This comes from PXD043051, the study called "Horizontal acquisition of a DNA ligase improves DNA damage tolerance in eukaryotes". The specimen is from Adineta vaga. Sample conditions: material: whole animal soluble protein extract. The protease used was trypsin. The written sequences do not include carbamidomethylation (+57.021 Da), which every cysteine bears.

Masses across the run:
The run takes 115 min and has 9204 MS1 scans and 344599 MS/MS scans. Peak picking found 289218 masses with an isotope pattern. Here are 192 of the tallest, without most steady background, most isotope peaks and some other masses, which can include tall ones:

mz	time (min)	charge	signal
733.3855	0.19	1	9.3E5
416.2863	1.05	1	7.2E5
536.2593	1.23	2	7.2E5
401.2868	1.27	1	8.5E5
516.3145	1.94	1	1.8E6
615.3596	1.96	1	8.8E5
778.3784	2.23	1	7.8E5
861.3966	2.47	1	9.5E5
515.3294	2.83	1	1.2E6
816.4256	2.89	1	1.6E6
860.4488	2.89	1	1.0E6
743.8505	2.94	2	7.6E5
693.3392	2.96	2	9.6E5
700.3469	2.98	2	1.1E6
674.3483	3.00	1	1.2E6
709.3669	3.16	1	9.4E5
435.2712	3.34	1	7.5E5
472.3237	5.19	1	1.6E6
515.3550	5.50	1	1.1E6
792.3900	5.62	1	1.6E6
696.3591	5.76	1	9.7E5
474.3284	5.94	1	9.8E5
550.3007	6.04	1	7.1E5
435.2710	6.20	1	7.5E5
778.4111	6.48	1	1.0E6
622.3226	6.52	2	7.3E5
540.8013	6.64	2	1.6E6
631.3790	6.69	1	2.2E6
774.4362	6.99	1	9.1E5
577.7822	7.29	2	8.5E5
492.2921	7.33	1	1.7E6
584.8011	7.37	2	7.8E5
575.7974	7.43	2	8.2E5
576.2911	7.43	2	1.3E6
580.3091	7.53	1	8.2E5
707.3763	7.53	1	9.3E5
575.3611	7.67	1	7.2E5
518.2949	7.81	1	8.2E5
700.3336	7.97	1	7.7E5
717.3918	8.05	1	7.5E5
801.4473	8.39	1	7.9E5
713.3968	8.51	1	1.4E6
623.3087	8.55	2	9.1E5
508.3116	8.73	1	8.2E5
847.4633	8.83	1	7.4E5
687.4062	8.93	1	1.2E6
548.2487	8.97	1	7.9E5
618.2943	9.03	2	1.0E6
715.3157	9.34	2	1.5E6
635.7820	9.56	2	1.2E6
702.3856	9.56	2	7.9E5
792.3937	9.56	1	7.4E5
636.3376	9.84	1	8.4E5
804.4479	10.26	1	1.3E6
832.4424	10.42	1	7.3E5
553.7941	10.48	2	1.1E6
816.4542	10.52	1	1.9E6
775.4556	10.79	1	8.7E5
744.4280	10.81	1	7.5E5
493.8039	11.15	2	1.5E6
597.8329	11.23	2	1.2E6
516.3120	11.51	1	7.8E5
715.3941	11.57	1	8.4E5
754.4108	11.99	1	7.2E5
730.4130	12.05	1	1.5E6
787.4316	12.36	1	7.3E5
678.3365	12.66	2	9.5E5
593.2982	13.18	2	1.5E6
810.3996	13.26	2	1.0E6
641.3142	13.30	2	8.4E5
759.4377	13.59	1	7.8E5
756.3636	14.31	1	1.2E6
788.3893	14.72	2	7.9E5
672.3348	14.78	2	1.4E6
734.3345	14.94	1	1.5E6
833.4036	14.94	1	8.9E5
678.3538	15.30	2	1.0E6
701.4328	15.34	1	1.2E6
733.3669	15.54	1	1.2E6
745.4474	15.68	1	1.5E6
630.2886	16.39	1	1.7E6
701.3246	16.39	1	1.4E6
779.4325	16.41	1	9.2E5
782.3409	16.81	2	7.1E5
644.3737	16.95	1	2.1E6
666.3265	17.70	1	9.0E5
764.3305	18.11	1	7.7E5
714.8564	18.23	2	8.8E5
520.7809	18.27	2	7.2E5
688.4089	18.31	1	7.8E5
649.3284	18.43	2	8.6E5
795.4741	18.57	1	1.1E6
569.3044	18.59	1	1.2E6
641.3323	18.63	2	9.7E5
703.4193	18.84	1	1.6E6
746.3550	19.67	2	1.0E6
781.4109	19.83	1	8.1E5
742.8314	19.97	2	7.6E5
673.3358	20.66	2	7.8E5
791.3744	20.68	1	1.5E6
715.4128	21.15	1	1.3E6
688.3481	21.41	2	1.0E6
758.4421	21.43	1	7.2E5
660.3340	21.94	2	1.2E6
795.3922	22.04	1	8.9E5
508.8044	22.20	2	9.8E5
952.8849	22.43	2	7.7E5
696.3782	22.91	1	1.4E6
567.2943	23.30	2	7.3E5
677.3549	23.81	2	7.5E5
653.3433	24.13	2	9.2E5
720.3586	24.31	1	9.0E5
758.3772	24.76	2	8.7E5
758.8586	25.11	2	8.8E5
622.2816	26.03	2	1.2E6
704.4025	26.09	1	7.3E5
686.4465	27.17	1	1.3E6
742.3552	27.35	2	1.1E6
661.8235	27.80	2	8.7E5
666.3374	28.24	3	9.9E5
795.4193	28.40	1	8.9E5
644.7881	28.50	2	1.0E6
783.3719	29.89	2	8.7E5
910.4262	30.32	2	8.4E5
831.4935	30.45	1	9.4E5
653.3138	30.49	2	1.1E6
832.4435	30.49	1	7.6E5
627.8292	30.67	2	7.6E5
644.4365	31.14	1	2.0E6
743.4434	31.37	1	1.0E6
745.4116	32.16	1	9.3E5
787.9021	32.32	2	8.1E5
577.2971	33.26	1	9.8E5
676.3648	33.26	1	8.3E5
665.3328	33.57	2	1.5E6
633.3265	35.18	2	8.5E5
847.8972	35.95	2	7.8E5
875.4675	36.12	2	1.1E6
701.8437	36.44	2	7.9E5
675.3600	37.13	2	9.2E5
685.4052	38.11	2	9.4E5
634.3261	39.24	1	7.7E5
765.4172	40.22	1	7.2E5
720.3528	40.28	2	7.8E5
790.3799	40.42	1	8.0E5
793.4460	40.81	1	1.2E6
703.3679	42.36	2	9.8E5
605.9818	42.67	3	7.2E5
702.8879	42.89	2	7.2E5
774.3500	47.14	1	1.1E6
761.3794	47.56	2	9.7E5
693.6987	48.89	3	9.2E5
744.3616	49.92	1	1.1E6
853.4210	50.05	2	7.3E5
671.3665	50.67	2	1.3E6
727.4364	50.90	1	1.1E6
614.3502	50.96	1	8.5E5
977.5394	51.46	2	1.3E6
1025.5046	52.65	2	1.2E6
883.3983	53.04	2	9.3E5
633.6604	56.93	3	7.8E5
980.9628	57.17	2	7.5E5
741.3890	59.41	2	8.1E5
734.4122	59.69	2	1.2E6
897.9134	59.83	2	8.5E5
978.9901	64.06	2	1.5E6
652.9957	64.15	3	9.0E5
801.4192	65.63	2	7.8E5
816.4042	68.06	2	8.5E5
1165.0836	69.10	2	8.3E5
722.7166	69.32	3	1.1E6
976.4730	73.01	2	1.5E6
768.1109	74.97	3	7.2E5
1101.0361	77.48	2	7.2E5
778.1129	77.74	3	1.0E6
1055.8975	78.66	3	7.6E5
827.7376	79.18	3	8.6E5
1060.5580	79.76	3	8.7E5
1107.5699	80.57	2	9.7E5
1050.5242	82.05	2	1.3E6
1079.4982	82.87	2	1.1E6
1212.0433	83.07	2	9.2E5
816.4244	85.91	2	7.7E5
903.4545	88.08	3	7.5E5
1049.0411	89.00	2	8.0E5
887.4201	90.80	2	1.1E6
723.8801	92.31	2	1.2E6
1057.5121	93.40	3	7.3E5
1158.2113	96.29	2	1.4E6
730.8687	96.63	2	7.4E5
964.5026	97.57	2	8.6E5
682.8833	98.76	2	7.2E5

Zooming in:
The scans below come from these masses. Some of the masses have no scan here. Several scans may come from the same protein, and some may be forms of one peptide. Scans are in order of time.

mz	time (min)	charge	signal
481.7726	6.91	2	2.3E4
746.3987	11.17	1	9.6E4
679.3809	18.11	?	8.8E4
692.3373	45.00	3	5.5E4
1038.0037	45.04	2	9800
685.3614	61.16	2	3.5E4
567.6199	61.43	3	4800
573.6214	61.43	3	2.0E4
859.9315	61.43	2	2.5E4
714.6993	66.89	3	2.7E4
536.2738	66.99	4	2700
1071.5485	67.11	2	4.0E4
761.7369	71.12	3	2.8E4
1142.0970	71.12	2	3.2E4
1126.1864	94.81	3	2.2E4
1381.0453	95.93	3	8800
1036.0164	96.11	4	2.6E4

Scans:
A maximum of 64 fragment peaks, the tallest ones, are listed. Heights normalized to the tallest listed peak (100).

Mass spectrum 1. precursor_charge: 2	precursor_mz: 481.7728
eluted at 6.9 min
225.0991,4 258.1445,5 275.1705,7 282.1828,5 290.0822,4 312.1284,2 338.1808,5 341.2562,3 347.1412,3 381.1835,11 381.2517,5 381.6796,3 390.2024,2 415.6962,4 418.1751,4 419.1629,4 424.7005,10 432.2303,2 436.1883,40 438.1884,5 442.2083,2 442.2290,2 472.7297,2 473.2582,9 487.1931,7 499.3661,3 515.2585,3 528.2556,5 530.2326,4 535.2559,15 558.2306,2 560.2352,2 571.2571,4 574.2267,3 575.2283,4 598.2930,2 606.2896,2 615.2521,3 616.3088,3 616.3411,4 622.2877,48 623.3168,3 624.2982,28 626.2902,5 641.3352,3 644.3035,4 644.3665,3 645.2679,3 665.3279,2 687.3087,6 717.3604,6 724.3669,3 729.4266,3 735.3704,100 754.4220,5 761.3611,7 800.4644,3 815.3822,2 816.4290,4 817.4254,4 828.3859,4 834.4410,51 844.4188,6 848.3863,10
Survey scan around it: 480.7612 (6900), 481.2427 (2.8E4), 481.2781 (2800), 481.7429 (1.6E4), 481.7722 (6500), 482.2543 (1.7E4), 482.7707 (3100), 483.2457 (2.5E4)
Labelled peaks:
436.1883 y3
535.2559 y4
622.2877 y5
735.3704 y6
834.4410 y7
341.2562 b3
816.4290 b7
258.1445 y2-H2O
418.1751 y3-H2O
419.1629 y3-NH3
717.3604 y6-H2O
473.2582 parent-NH3^2
290.0822 CE internal
347.1412 SVC internal
817.4254 b7 iso1
Leading candidate: KVLSVCEK
Confidence: high

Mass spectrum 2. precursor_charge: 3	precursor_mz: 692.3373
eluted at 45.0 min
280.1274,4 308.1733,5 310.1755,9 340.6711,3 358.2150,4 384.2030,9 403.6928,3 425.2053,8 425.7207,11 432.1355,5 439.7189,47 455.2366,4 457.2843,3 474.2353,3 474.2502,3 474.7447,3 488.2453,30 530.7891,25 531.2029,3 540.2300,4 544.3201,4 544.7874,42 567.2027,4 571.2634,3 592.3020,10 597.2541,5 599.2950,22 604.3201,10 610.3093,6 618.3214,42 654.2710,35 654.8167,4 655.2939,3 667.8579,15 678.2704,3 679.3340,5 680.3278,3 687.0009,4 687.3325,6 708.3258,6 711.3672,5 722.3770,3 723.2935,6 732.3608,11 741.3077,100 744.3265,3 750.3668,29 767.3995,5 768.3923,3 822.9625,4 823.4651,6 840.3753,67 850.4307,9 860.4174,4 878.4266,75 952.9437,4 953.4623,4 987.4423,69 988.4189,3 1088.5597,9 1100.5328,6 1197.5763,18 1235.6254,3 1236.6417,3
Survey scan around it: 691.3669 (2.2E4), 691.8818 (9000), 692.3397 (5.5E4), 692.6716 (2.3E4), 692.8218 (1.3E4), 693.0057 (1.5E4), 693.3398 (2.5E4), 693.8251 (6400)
Labelled peaks:
310.1755 y2
425.2053 y3
540.2300 y4
597.2541 y5
654.2710 y6
741.3077 y7
840.3753 y8
987.4423 y9
1100.5328 y10
1197.5763 y11
599.2950 y11^2
952.9437 y17^2
308.1733 b3
455.2366 b4
592.3020 b5
679.3340 b6
750.3668 b7
878.4266 b8
439.7189 b8^2
488.2453 b9^2
1088.5597 b10
544.7874 b10^2
1235.6254 b11
618.3214 b11^2
667.8579 b12^2
711.3672 b13^2
768.3923 b15^2
723.2935 y7-H2O
654.8167 y12-NH3^2
732.3608 b7-H2O
860.4174 b8-H2O
722.3770 a7
850.4307 a8
358.2150 PLF internal
457.2843 PLFV internal
Leading candidate: GIHFHSAQPLFVSGGDDYK
Confidence: high

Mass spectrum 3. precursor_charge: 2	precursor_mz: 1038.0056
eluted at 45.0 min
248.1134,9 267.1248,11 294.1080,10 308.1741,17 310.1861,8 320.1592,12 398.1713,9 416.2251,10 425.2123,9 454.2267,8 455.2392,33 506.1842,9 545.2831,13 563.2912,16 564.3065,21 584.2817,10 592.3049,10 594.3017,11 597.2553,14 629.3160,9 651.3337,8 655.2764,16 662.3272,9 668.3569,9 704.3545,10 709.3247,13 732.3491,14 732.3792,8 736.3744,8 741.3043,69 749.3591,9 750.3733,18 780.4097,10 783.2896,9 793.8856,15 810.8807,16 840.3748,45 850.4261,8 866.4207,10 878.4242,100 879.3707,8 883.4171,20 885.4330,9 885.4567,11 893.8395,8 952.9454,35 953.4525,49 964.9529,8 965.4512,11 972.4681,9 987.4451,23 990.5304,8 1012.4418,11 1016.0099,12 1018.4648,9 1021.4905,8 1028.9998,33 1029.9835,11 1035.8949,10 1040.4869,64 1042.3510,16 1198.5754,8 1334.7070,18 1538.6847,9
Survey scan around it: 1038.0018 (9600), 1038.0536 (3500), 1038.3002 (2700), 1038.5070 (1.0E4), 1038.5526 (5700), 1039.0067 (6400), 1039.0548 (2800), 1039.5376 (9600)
Same neutral mass as scan 2, in a different charge state and at about the same time. Recurring here: that scan's b5, b7, b8, y5, y7, y8, y9 and y17^2.
Labelled peaks:
597.2553 y5
741.3043 y7
840.3748 y8
987.4451 y9
810.8807 y15^2
952.9454 y17^2
308.1741 b3
455.2392 b4
592.3049 b5
750.3733 b7
878.4242 b8
1334.7070 b12
883.4171 b17^2
964.9529 b18^2
732.3491 b7-H2O
564.3065 a5
1028.9998 parent-H2O^2
953.4525 y17^2 iso1
965.4512 b18^2 iso1
Leading candidate: GIHFHSAQPLFVSGGDDYK
Confidence: high

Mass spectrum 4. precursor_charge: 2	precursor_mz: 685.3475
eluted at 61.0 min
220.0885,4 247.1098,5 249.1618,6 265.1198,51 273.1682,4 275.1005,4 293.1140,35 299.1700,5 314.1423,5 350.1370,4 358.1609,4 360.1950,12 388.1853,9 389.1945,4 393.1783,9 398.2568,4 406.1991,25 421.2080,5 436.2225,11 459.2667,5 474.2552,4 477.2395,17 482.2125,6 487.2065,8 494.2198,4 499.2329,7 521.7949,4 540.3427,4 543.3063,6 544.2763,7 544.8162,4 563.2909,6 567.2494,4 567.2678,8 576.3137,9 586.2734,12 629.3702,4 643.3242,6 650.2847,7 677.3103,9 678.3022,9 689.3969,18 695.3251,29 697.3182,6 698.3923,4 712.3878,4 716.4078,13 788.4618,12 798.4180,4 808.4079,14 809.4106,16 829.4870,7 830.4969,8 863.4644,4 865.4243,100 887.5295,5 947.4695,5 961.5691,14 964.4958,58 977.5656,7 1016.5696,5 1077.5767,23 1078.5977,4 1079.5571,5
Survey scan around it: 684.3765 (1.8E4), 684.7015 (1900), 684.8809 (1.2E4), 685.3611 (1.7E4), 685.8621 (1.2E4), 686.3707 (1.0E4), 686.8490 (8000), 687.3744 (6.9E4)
Labelled peaks:
436.2225 y4
567.2678 y5
695.3251 y6
808.4079 y7
865.4243 y8
964.4958 y9
1077.5767 y10
293.1140 b2
406.1991 b3
677.3103 y6-H2O
678.3022 y6-NH3
947.4695 y9-NH3
275.1005 b2-H2O
388.1853 b3-H2O
544.2763 b5-H2O
265.1198 a2
299.1700 GLQ internal
Leading candidate: EYIVGLQMSMAK
Confidence: high

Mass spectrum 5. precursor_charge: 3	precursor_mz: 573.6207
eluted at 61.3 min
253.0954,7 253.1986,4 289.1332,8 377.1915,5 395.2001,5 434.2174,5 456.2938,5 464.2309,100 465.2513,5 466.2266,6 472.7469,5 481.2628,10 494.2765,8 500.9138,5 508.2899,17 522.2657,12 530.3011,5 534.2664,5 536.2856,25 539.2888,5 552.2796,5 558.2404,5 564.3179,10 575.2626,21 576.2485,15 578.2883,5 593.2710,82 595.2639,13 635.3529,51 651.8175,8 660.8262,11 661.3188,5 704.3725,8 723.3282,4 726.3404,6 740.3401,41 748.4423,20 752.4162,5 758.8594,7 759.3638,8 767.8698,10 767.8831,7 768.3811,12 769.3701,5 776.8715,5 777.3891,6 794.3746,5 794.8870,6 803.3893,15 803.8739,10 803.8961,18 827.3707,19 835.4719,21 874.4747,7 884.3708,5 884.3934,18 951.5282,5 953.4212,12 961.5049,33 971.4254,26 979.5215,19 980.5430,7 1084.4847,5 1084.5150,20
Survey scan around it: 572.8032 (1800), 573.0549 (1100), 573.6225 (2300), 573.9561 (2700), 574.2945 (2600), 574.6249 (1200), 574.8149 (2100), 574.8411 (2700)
Labelled peaks:
377.1915 y3
464.2309 y4
593.2710 y5
740.3401 y6
827.3707 y7
884.3934 y8
971.4254 y9
1084.5150 y10
660.8262 y12^2
767.8698 y14^2
803.3893 y15^2
536.2856 b5
635.3529 b6
748.4423 b7
835.4719 b8
979.5215 b10
289.1332 y2-NH3
575.2626 y5-H2O
576.2485 y5-NH3
953.4212 y9-H2O
651.8175 y12-H2O^2
758.8594 y14-H2O^2
759.3638 y14-NH3^2
794.3746 y15-H2O^2
874.4747 b9-H2O
961.5049 b10-H2O
481.2628 b10-H2O^2
508.2899 a5
951.5282 a10
253.0954 DH internal
803.8961 y15^2 iso1
Leading candidate: LAVDHVLSGSFESAMR
Confidence: high

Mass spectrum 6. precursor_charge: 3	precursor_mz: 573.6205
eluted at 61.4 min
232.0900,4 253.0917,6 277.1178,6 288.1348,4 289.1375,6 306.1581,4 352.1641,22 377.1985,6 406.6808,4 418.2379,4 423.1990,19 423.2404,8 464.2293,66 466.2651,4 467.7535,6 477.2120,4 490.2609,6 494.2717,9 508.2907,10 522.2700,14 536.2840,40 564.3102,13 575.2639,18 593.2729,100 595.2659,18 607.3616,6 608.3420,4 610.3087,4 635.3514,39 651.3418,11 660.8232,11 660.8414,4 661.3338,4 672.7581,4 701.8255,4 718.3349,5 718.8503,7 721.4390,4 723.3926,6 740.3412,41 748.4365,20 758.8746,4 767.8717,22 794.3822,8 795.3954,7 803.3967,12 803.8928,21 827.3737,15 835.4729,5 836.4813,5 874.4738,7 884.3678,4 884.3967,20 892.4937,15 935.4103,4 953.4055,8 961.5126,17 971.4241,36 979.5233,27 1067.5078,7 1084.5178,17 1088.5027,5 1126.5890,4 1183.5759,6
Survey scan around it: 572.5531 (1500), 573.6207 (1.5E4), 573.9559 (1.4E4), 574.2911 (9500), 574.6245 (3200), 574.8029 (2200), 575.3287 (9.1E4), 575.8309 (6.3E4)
Same precursor as scan 5 and at about the same time. Shared peaks include that scan's y6, y7, y8, y9, y10, y12^2, y14^2 and y15^2.
Labelled peaks:
306.1581 y2
377.1985 y3
464.2293 y4
593.2729 y5
740.3412 y6
827.3737 y7
884.3967 y8
971.4241 y9
1084.5178 y10
1183.5759 y11
660.8232 y12^2
718.3349 y13^2
767.8717 y14^2
803.3967 y15^2
536.2840 b5
635.3514 b6
748.4365 b7
835.4729 b8
418.2379 b8^2
892.4937 b9
979.5233 b10
490.2609 b10^2
1126.5890 b11
289.1375 y2-NH3
575.2639 y5-H2O
288.1348 y5-H2O^2
953.4055 y9-H2O
477.2120 y9-H2O^2
758.8746 y14-H2O^2
794.3822 y15-H2O^2
874.4738 b9-H2O
961.5126 b10-H2O
508.2907 a5
607.3616 a6
253.0917 DH internal
277.1178 FE internal
352.1641 VDH internal
423.1990 AVDH internal
803.8928 y15^2 iso1
Leading candidate: LAVDHVLSGSFESAMR
Confidence: high

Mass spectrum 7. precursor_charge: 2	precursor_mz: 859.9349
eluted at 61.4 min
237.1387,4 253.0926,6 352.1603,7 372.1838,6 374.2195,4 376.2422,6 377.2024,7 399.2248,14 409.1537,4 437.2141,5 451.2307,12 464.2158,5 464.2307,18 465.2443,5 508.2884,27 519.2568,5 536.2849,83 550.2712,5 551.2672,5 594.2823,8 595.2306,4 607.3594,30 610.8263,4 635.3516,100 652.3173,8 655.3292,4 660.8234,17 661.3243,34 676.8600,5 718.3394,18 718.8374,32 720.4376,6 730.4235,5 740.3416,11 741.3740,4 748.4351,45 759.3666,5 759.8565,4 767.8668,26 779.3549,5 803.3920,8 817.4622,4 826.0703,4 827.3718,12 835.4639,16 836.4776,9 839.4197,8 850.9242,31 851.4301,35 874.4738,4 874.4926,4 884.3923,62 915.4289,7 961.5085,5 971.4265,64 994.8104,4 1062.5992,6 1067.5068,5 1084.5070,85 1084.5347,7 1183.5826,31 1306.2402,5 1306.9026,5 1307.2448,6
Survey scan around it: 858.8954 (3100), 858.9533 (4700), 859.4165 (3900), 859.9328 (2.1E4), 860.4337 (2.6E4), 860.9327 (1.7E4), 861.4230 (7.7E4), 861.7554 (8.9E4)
The same neutral mass as scan 5, at another charge and at about the same time. Recurring here: scan 5's y6, y7, y8, y9, y10, y12^2, y14^2 and y15^2.
Labelled peaks:
377.2024 y3
464.2307 y4
740.3416 y6
827.3718 y7
884.3923 y8
971.4265 y9
1084.5070 y10
1183.5826 y11
660.8234 y12^2
718.3394 y13^2
767.8668 y14^2
803.3920 y15^2
399.2248 b4
536.2849 b5
635.3516 b6
748.4351 b7
835.4639 b8
652.3173 y12-NH3^2
759.3666 y14-NH3^2
730.4235 b7-H2O
817.4622 b8-H2O
874.4738 b9-H2O
961.5085 b10-H2O
508.2884 a5
607.3594 a6
720.4376 a7
850.9242 parent-H2O^2
851.4301 parent-NH3^2
253.0926 DH internal
352.1603 VDH internal
451.2307 VDHV internal
465.2443 DHVL internal
Leading candidate: LAVDHVLSGSFESAMR
Confidence: high

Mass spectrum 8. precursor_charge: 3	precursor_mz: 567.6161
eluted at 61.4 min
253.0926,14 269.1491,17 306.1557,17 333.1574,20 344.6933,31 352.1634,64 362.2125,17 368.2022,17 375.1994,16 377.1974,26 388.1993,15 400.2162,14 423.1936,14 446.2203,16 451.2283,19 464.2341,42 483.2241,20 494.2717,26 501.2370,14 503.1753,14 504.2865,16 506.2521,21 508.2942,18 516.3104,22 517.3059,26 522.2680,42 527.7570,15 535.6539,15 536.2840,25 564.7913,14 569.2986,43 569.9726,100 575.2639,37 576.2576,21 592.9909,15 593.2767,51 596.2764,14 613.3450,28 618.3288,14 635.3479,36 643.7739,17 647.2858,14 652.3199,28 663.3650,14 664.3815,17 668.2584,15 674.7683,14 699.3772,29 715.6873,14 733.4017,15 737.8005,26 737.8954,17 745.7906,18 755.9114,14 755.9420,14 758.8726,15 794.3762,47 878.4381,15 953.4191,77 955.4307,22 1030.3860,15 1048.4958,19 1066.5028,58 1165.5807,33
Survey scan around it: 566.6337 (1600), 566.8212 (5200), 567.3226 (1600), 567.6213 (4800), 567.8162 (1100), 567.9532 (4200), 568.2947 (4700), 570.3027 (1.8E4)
Labelled peaks:
306.1557 y2
377.1974 y3
464.2341 y4
593.2767 y5
953.4191 y9
1066.5028 y10
1165.5807 y11
758.8726 y14^2
794.3762 y15^2
536.2840 b5
635.3479 b6
446.2203 y4-H2O
575.2639 y5-H2O
1048.4958 y10-H2O
352.1634 VDH internal
451.2283 VDHV internal
Leading candidate: LAVDHVLS[-18.0106]GSFESAMR
Confidence: low
Could also be: LAVDHVLSGS[-18.0106]FESAMR, low

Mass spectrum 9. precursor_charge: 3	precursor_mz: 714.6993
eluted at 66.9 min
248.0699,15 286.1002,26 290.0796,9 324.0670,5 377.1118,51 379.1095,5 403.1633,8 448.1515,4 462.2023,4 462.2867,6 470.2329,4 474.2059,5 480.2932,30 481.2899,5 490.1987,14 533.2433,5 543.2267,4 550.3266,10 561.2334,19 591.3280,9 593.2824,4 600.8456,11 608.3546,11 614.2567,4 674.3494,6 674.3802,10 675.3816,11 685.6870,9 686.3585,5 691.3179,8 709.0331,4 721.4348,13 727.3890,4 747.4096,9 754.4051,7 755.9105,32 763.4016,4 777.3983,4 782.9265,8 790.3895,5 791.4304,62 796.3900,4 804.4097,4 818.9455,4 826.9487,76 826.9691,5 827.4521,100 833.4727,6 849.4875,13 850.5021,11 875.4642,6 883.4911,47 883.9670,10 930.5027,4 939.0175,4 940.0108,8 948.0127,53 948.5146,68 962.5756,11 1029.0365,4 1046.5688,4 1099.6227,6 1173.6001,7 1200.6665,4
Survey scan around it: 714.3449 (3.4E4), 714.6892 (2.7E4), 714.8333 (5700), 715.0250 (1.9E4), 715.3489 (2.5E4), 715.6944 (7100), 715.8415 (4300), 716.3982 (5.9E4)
Labelled peaks:
480.2932 y4
608.3546 y5
721.4348 y6
849.4875 y7
962.5756 y8
550.3266 y9^2
600.8456 y10^2
674.3802 y11^2
755.9105 y12^2
791.4304 y13^2
826.9487 y14^2
883.4911 y15^2
948.0127 y16^2
685.6870 y17^3
248.0699 b2
377.1118 b3
490.1987 b4
561.2334 b5
591.3280 y5-NH3
543.2267 b5-H2O
614.2567 b6-H2O
462.2023 a4
290.0796 CE internal
403.1633 CEL internal
827.4521 y14^2 iso1
948.5146 y16^2 iso1
Leading candidate: SCELAAYFTHIQLQPVHK
Confidence: medium
Could also be: SCELAAYFTHLQLQPVHK, very low

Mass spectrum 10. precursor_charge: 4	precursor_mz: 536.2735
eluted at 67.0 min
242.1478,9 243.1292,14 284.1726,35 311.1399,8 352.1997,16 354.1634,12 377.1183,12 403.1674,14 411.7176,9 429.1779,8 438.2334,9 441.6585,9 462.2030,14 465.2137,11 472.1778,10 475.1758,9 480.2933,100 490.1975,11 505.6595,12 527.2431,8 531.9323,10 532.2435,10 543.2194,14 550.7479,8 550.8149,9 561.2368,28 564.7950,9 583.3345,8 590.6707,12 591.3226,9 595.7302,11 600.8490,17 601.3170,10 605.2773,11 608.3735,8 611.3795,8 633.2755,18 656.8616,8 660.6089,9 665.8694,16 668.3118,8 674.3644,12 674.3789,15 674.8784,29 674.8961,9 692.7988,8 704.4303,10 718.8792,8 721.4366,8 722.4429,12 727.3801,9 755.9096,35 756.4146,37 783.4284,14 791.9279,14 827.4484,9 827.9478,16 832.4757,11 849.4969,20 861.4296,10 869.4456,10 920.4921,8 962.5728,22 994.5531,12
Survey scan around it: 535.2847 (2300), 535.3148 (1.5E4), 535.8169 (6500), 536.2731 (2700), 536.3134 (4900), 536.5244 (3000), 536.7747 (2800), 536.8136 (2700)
Labelled peaks:
284.1726 y2
480.2933 y4
721.4366 y6
849.4969 y7
962.5728 y8
600.8490 y10^2
674.3789 y11^2
755.9096 y12^2
377.1183 b3
490.1975 b4
561.2368 b5
591.3226 y5-NH3
832.4757 y7-NH3
665.8694 y11-NH3^2
472.1778 b4-H2O
543.2194 b5-H2O
462.2030 a4
352.1997 THI internal
403.1674 CEL internal
756.4146 y12^2 iso1
Leading candidate: SCELAAYFTHIQLQPVHK
Confidence: medium
Could also be: SCELAAYFTHLQLQPVHK, very low

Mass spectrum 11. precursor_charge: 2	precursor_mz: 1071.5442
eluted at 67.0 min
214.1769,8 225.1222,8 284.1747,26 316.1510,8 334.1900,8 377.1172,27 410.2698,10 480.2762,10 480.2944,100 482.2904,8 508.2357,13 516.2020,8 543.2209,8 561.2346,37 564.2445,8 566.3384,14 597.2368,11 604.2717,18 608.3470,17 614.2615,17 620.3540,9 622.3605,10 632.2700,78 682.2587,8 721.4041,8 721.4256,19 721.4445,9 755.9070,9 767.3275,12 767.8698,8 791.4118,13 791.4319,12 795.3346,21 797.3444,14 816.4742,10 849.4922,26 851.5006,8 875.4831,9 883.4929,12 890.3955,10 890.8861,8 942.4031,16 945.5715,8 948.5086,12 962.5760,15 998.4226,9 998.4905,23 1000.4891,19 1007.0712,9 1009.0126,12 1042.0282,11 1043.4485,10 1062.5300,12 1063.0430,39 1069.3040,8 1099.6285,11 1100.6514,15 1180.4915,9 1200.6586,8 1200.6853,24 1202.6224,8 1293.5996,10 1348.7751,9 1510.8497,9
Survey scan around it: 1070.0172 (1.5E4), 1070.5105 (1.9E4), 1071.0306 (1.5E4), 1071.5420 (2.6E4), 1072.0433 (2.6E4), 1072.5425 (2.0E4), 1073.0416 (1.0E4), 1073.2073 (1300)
Labelled peaks:
284.1747 y2
480.2944 y4
608.3470 y5
721.4445 y6
849.4922 y7
962.5760 y8
1099.6285 y9
1200.6853 y10
755.9070 y12^2
791.4319 y13^2
883.4929 y15^2
377.1172 b3
561.2346 b5
632.2700 b6
795.3346 b7
942.4031 b8
1043.4485 b9
1180.4915 b10
1293.5996 b11
767.8698 b13^2
998.4905 b17^2
543.2209 b5-H2O
614.2615 b6-H2O
604.2717 a6
1062.5300 parent-H2O^2
1063.0430 parent-NH3^2
334.1900 PVH internal
Leading candidate: SCELAAYFTHIQLQPVHK
Confidence: medium
Could also be: SCELAAYFTHLQLQPVHK, very low

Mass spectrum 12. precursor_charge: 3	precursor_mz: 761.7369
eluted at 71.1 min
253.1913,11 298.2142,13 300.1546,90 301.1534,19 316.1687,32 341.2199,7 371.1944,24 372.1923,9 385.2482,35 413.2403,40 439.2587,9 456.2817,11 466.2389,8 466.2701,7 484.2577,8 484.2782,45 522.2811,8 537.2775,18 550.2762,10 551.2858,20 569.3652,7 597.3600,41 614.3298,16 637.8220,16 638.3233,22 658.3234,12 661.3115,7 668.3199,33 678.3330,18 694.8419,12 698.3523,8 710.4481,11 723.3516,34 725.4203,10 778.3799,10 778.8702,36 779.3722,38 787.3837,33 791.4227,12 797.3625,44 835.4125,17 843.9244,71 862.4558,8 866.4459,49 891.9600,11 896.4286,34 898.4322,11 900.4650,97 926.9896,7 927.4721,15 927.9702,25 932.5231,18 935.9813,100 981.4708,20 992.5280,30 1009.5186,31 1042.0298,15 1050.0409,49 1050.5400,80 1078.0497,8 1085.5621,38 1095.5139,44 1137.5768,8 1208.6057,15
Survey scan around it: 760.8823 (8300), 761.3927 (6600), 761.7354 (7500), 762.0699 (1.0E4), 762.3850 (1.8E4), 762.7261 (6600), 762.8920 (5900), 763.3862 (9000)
Labelled peaks:
466.2389 y3
537.2775 y4
668.3199 y5
797.3625 y6
896.4286 y7
1009.5186 y8
1137.5768 y9
637.8220 y10^2
694.8419 y11^2
723.3516 y12^2
787.3837 y13^2
843.9244 y14^2
900.4650 y15^2
935.9813 y16^2
992.5280 y17^2
1050.0409 y18^2
1085.5621 y19^2
300.1546 b3
413.2403 b4
484.2782 b5
597.3600 b6
710.4481 b7
778.3799 y13-H2O^2
778.8702 y13-NH3^2
835.4125 y14-NH3^2
891.9600 y15-NH3^2
926.9896 y16-H2O^2
927.4721 y16-NH3^2
466.2701 b5-H2O
385.2482 a4
456.2817 a5
569.3652 a6
298.2142 IAL internal
341.2199 QIV internal
371.1944 ADIA internal
638.3233 y10^2 iso1
779.3722 y13-NH3^2 iso1
927.9702 y16-NH3^2 iso1
1050.5400 y18^2 iso1
Leading candidate: LADIALLQGNHQIVEMAYQR
Confidence: high

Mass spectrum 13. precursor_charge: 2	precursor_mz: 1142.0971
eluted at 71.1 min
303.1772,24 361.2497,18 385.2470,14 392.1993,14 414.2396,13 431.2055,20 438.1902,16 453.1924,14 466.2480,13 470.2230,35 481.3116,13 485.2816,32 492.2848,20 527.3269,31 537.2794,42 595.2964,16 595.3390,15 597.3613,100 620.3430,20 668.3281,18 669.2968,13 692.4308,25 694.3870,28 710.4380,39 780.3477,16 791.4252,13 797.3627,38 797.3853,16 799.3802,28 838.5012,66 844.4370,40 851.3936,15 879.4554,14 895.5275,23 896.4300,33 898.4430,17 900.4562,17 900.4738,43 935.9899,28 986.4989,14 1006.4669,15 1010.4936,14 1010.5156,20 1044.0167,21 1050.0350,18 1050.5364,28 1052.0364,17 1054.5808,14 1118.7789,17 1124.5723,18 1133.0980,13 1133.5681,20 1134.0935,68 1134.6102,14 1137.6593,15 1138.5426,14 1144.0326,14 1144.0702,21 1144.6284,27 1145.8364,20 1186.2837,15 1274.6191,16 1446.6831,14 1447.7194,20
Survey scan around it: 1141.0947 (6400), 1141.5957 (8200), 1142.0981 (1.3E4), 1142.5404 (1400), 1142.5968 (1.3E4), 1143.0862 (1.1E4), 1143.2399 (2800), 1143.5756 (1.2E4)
The same neutral mass as scan 12, at another charge and at about the same time. Shared peaks include scan 12's y3, y4, y5, y6, y7, y15^2, y16^2 and y18^2.
Labelled peaks:
303.1772 y2
466.2480 y3
537.2794 y4
668.3281 y5
797.3627 y6
896.4300 y7
1274.6191 y10
900.4562 y15^2
935.9899 y16^2
1050.0350 y18^2
597.3613 b6
710.4380 b7
838.5012 b8
895.5275 b9
694.3870 b13^2
780.3477 y6-NH3
692.4308 b7-H2O
900.4738 b17-H2O^2
1133.0980 parent-H2O^2
1133.5681 parent-NH3^2
1050.5364 y18^2 iso1
Leading candidate: LADIALLQGNHQIVEMAYQR
Confidence: high

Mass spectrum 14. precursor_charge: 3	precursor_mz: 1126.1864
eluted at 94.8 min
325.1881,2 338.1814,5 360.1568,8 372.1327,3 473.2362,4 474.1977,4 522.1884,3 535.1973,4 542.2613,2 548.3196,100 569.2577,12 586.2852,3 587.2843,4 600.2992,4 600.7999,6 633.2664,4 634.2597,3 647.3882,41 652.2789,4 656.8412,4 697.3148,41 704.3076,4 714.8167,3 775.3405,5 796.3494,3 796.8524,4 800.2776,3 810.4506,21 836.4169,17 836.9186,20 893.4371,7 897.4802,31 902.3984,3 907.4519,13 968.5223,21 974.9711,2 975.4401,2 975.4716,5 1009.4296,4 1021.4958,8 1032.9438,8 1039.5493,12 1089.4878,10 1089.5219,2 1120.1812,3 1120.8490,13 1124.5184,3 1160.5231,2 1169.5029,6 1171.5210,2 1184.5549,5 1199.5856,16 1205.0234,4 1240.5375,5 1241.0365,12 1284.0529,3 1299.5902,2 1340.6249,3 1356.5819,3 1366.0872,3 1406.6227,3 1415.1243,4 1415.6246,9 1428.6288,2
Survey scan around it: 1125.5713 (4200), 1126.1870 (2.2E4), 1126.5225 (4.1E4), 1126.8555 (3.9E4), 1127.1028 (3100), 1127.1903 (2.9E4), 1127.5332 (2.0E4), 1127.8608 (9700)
Labelled peaks:
338.1814 y2
548.3196 y4
647.3882 y5
810.4506 y6
897.4802 y7
968.5223 y8
1039.5493 y9
1199.5856 y10
600.2992 y10^2
656.8412 y11^2
836.4169 y14^2
893.4371 y15^2
974.9711 y16^2
1340.6249 y22^2
325.1881 b3
569.2577 b5
697.3148 b6
907.4519 b8
1021.4958 b9
1184.5549 b10
1299.5902 b11
1428.6288 b12
1120.1812 parent-H2O^3
360.1568 PFD internal
473.2362 PFDI internal
474.1977 NPFD internal
633.2664 PFDIC internal
704.3076 PFDICA internal
600.7999 y10^2 iso1
836.9186 y14^2 iso1
975.4716 y16^2 iso1
Leading candidate: NPIDEQPLNYDEYNPFDICAASYVPIYR
Confidence: high

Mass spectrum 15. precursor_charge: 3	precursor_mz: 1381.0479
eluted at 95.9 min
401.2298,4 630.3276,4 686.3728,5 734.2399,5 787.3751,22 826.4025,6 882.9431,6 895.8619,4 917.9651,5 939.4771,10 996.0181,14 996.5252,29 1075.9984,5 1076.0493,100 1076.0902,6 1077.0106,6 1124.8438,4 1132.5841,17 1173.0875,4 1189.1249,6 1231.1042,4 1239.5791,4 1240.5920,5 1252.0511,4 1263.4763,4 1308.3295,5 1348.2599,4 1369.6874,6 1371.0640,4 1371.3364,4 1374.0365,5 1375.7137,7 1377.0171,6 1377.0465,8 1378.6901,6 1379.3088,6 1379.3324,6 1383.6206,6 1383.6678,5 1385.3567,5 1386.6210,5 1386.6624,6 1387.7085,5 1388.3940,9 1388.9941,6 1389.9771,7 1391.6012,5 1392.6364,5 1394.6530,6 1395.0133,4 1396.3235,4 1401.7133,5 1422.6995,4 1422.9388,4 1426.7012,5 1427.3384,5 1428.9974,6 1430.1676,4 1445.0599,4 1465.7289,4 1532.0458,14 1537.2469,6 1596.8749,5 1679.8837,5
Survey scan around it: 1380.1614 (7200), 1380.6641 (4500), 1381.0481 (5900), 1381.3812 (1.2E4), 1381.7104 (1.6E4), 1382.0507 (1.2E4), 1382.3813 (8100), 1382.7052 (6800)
Labelled peaks:
686.3728 y12^2
1076.0493 y19^2
1132.5841 y20^2
1189.1249 y21^2
787.3751 b7
1240.5920 b11
826.4025 b15^2
882.9431 b16^2
939.4771 b17^2
996.0181 b18^2
1173.0875 b21^2
996.5252 b18^2 iso1
Leading candidate: ESLDDKVPE[+14.0157]VNPNAELILPPCPISQQESNWPLLAVSK
Confidence: very low
Could also be: ESLDDKVPEVNPNAE[+14.0157]LILPPCPISQQESNWPLLAVSK, very low

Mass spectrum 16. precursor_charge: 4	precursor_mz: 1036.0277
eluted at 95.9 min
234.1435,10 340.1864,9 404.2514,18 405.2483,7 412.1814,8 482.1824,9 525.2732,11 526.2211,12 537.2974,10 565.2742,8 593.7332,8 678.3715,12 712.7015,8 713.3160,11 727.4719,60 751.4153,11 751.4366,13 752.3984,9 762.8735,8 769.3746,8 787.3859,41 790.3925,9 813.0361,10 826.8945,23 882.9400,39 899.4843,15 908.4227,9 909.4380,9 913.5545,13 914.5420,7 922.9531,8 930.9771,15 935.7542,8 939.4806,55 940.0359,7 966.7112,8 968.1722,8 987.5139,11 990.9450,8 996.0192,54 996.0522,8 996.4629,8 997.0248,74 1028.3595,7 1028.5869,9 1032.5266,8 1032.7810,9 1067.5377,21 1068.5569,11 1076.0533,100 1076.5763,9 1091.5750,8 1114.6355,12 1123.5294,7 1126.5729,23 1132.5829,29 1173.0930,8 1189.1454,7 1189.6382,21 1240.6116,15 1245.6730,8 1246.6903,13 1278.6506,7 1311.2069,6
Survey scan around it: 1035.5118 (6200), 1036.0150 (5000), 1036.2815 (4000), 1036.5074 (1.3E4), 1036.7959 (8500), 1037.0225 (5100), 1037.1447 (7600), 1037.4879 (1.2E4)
Labelled peaks:
234.1435 y2
404.2514 y4
727.4719 y7
913.5545 y8
1114.6355 y10
1076.0533 y19^2
1132.5829 y20^2
1189.1454 y21^2
1245.6730 y22^2
787.3859 b7
1126.5729 b10
1240.6116 b11
882.9400 b16^2
939.4806 b17^2
996.0192 b18^2
1173.0930 b21^2
1067.5377 y19-NH3^2
769.3746 b7-H2O
930.9771 b17-NH3^2
987.5139 b18-NH3^2
340.1864 VPE[+14.0157] internal
412.1814 PNAE internal
Leading candidate: ESLDDKVPE[+14.0157]VNPNAELILPPCPISQQESNWPLLAVSK
Confidence: very low

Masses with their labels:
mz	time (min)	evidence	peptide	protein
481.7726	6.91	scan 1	KVLSVCEK	a variant or close relative of Coatomer subunit alpha (A0A814KRY4)
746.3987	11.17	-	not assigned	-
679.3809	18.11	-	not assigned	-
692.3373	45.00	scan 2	GIHFHSAQPLFVSGGDDYK	a variant or close relative of Coatomer subunit alpha (A0A814KRY4)
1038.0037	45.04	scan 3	GIHFHSAQPLFVSGGDDYK	a variant or close relative of Coatomer subunit alpha (A0A814KRY4)
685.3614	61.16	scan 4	EYIVGLQMSMAK	a variant or close relative of Coatomer subunit alpha (A0A814KRY4)
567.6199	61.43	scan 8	LAVDHVLS[-18.0106]GSFESAMR (site uncertain)	a variant or close relative of Coatomer subunit alpha (A0A814KRY4)
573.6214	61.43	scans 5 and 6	LAVDHVLSGSFESAMR	a variant or close relative of Coatomer subunit alpha (A0A814KRY4)
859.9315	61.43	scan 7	LAVDHVLSGSFESAMR	a variant or close relative of Coatomer subunit alpha (A0A814KRY4)
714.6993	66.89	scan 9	SCELAAYFTHIQLQPVHK (I or L uncertain)	a variant or close relative of Coatomer subunit alpha (A0A814KRY4)
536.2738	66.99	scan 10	SCELAAYFTHIQLQPVHK (I or L uncertain)	a variant or close relative of Coatomer subunit alpha (A0A814KRY4)
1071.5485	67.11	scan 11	SCELAAYFTHIQLQPVHK (I or L uncertain)	a variant or close relative of Coatomer subunit alpha (A0A814KRY4)
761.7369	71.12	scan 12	LADIALLQGNHQIVEMAYQR	a variant or close relative of Coatomer subunit alpha (A0A814KRY4)
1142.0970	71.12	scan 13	LADIALLQGNHQIVEMAYQR	a variant or close relative of Coatomer subunit alpha (A0A814KRY4)
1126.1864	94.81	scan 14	NPIDEQPLNYDEYNPFDICAASYVPIYR	a variant or close relative of Coatomer subunit alpha (A0A814KRY4)
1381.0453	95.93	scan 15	ESLDDKVPE[+14.0157]VNPNAELILPPCPISQQESNWPLLAVSK (only a guess)	a variant or close relative of Coatomer subunit alpha (A0A814KRY4), if the peptide is right
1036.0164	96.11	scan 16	ESLDDKVPE[+14.0157]VNPNAELILPPCPISQQESNWPLLAVSK (only a guess)	a variant or close relative of Coatomer subunit alpha (A0A814KRY4), if the peptide is right

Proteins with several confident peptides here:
- Scans 1, 2, 3, 4, 5, 6, 7, 8, 9, 10, 11, 12, 13 and 14: 7 peptides of Coatomer subunit alpha (XAT740_LOCUS15964, A0A814KRY4, Adineta ricciae) or of its close relatives. Scans 15 and 16 may belong here too.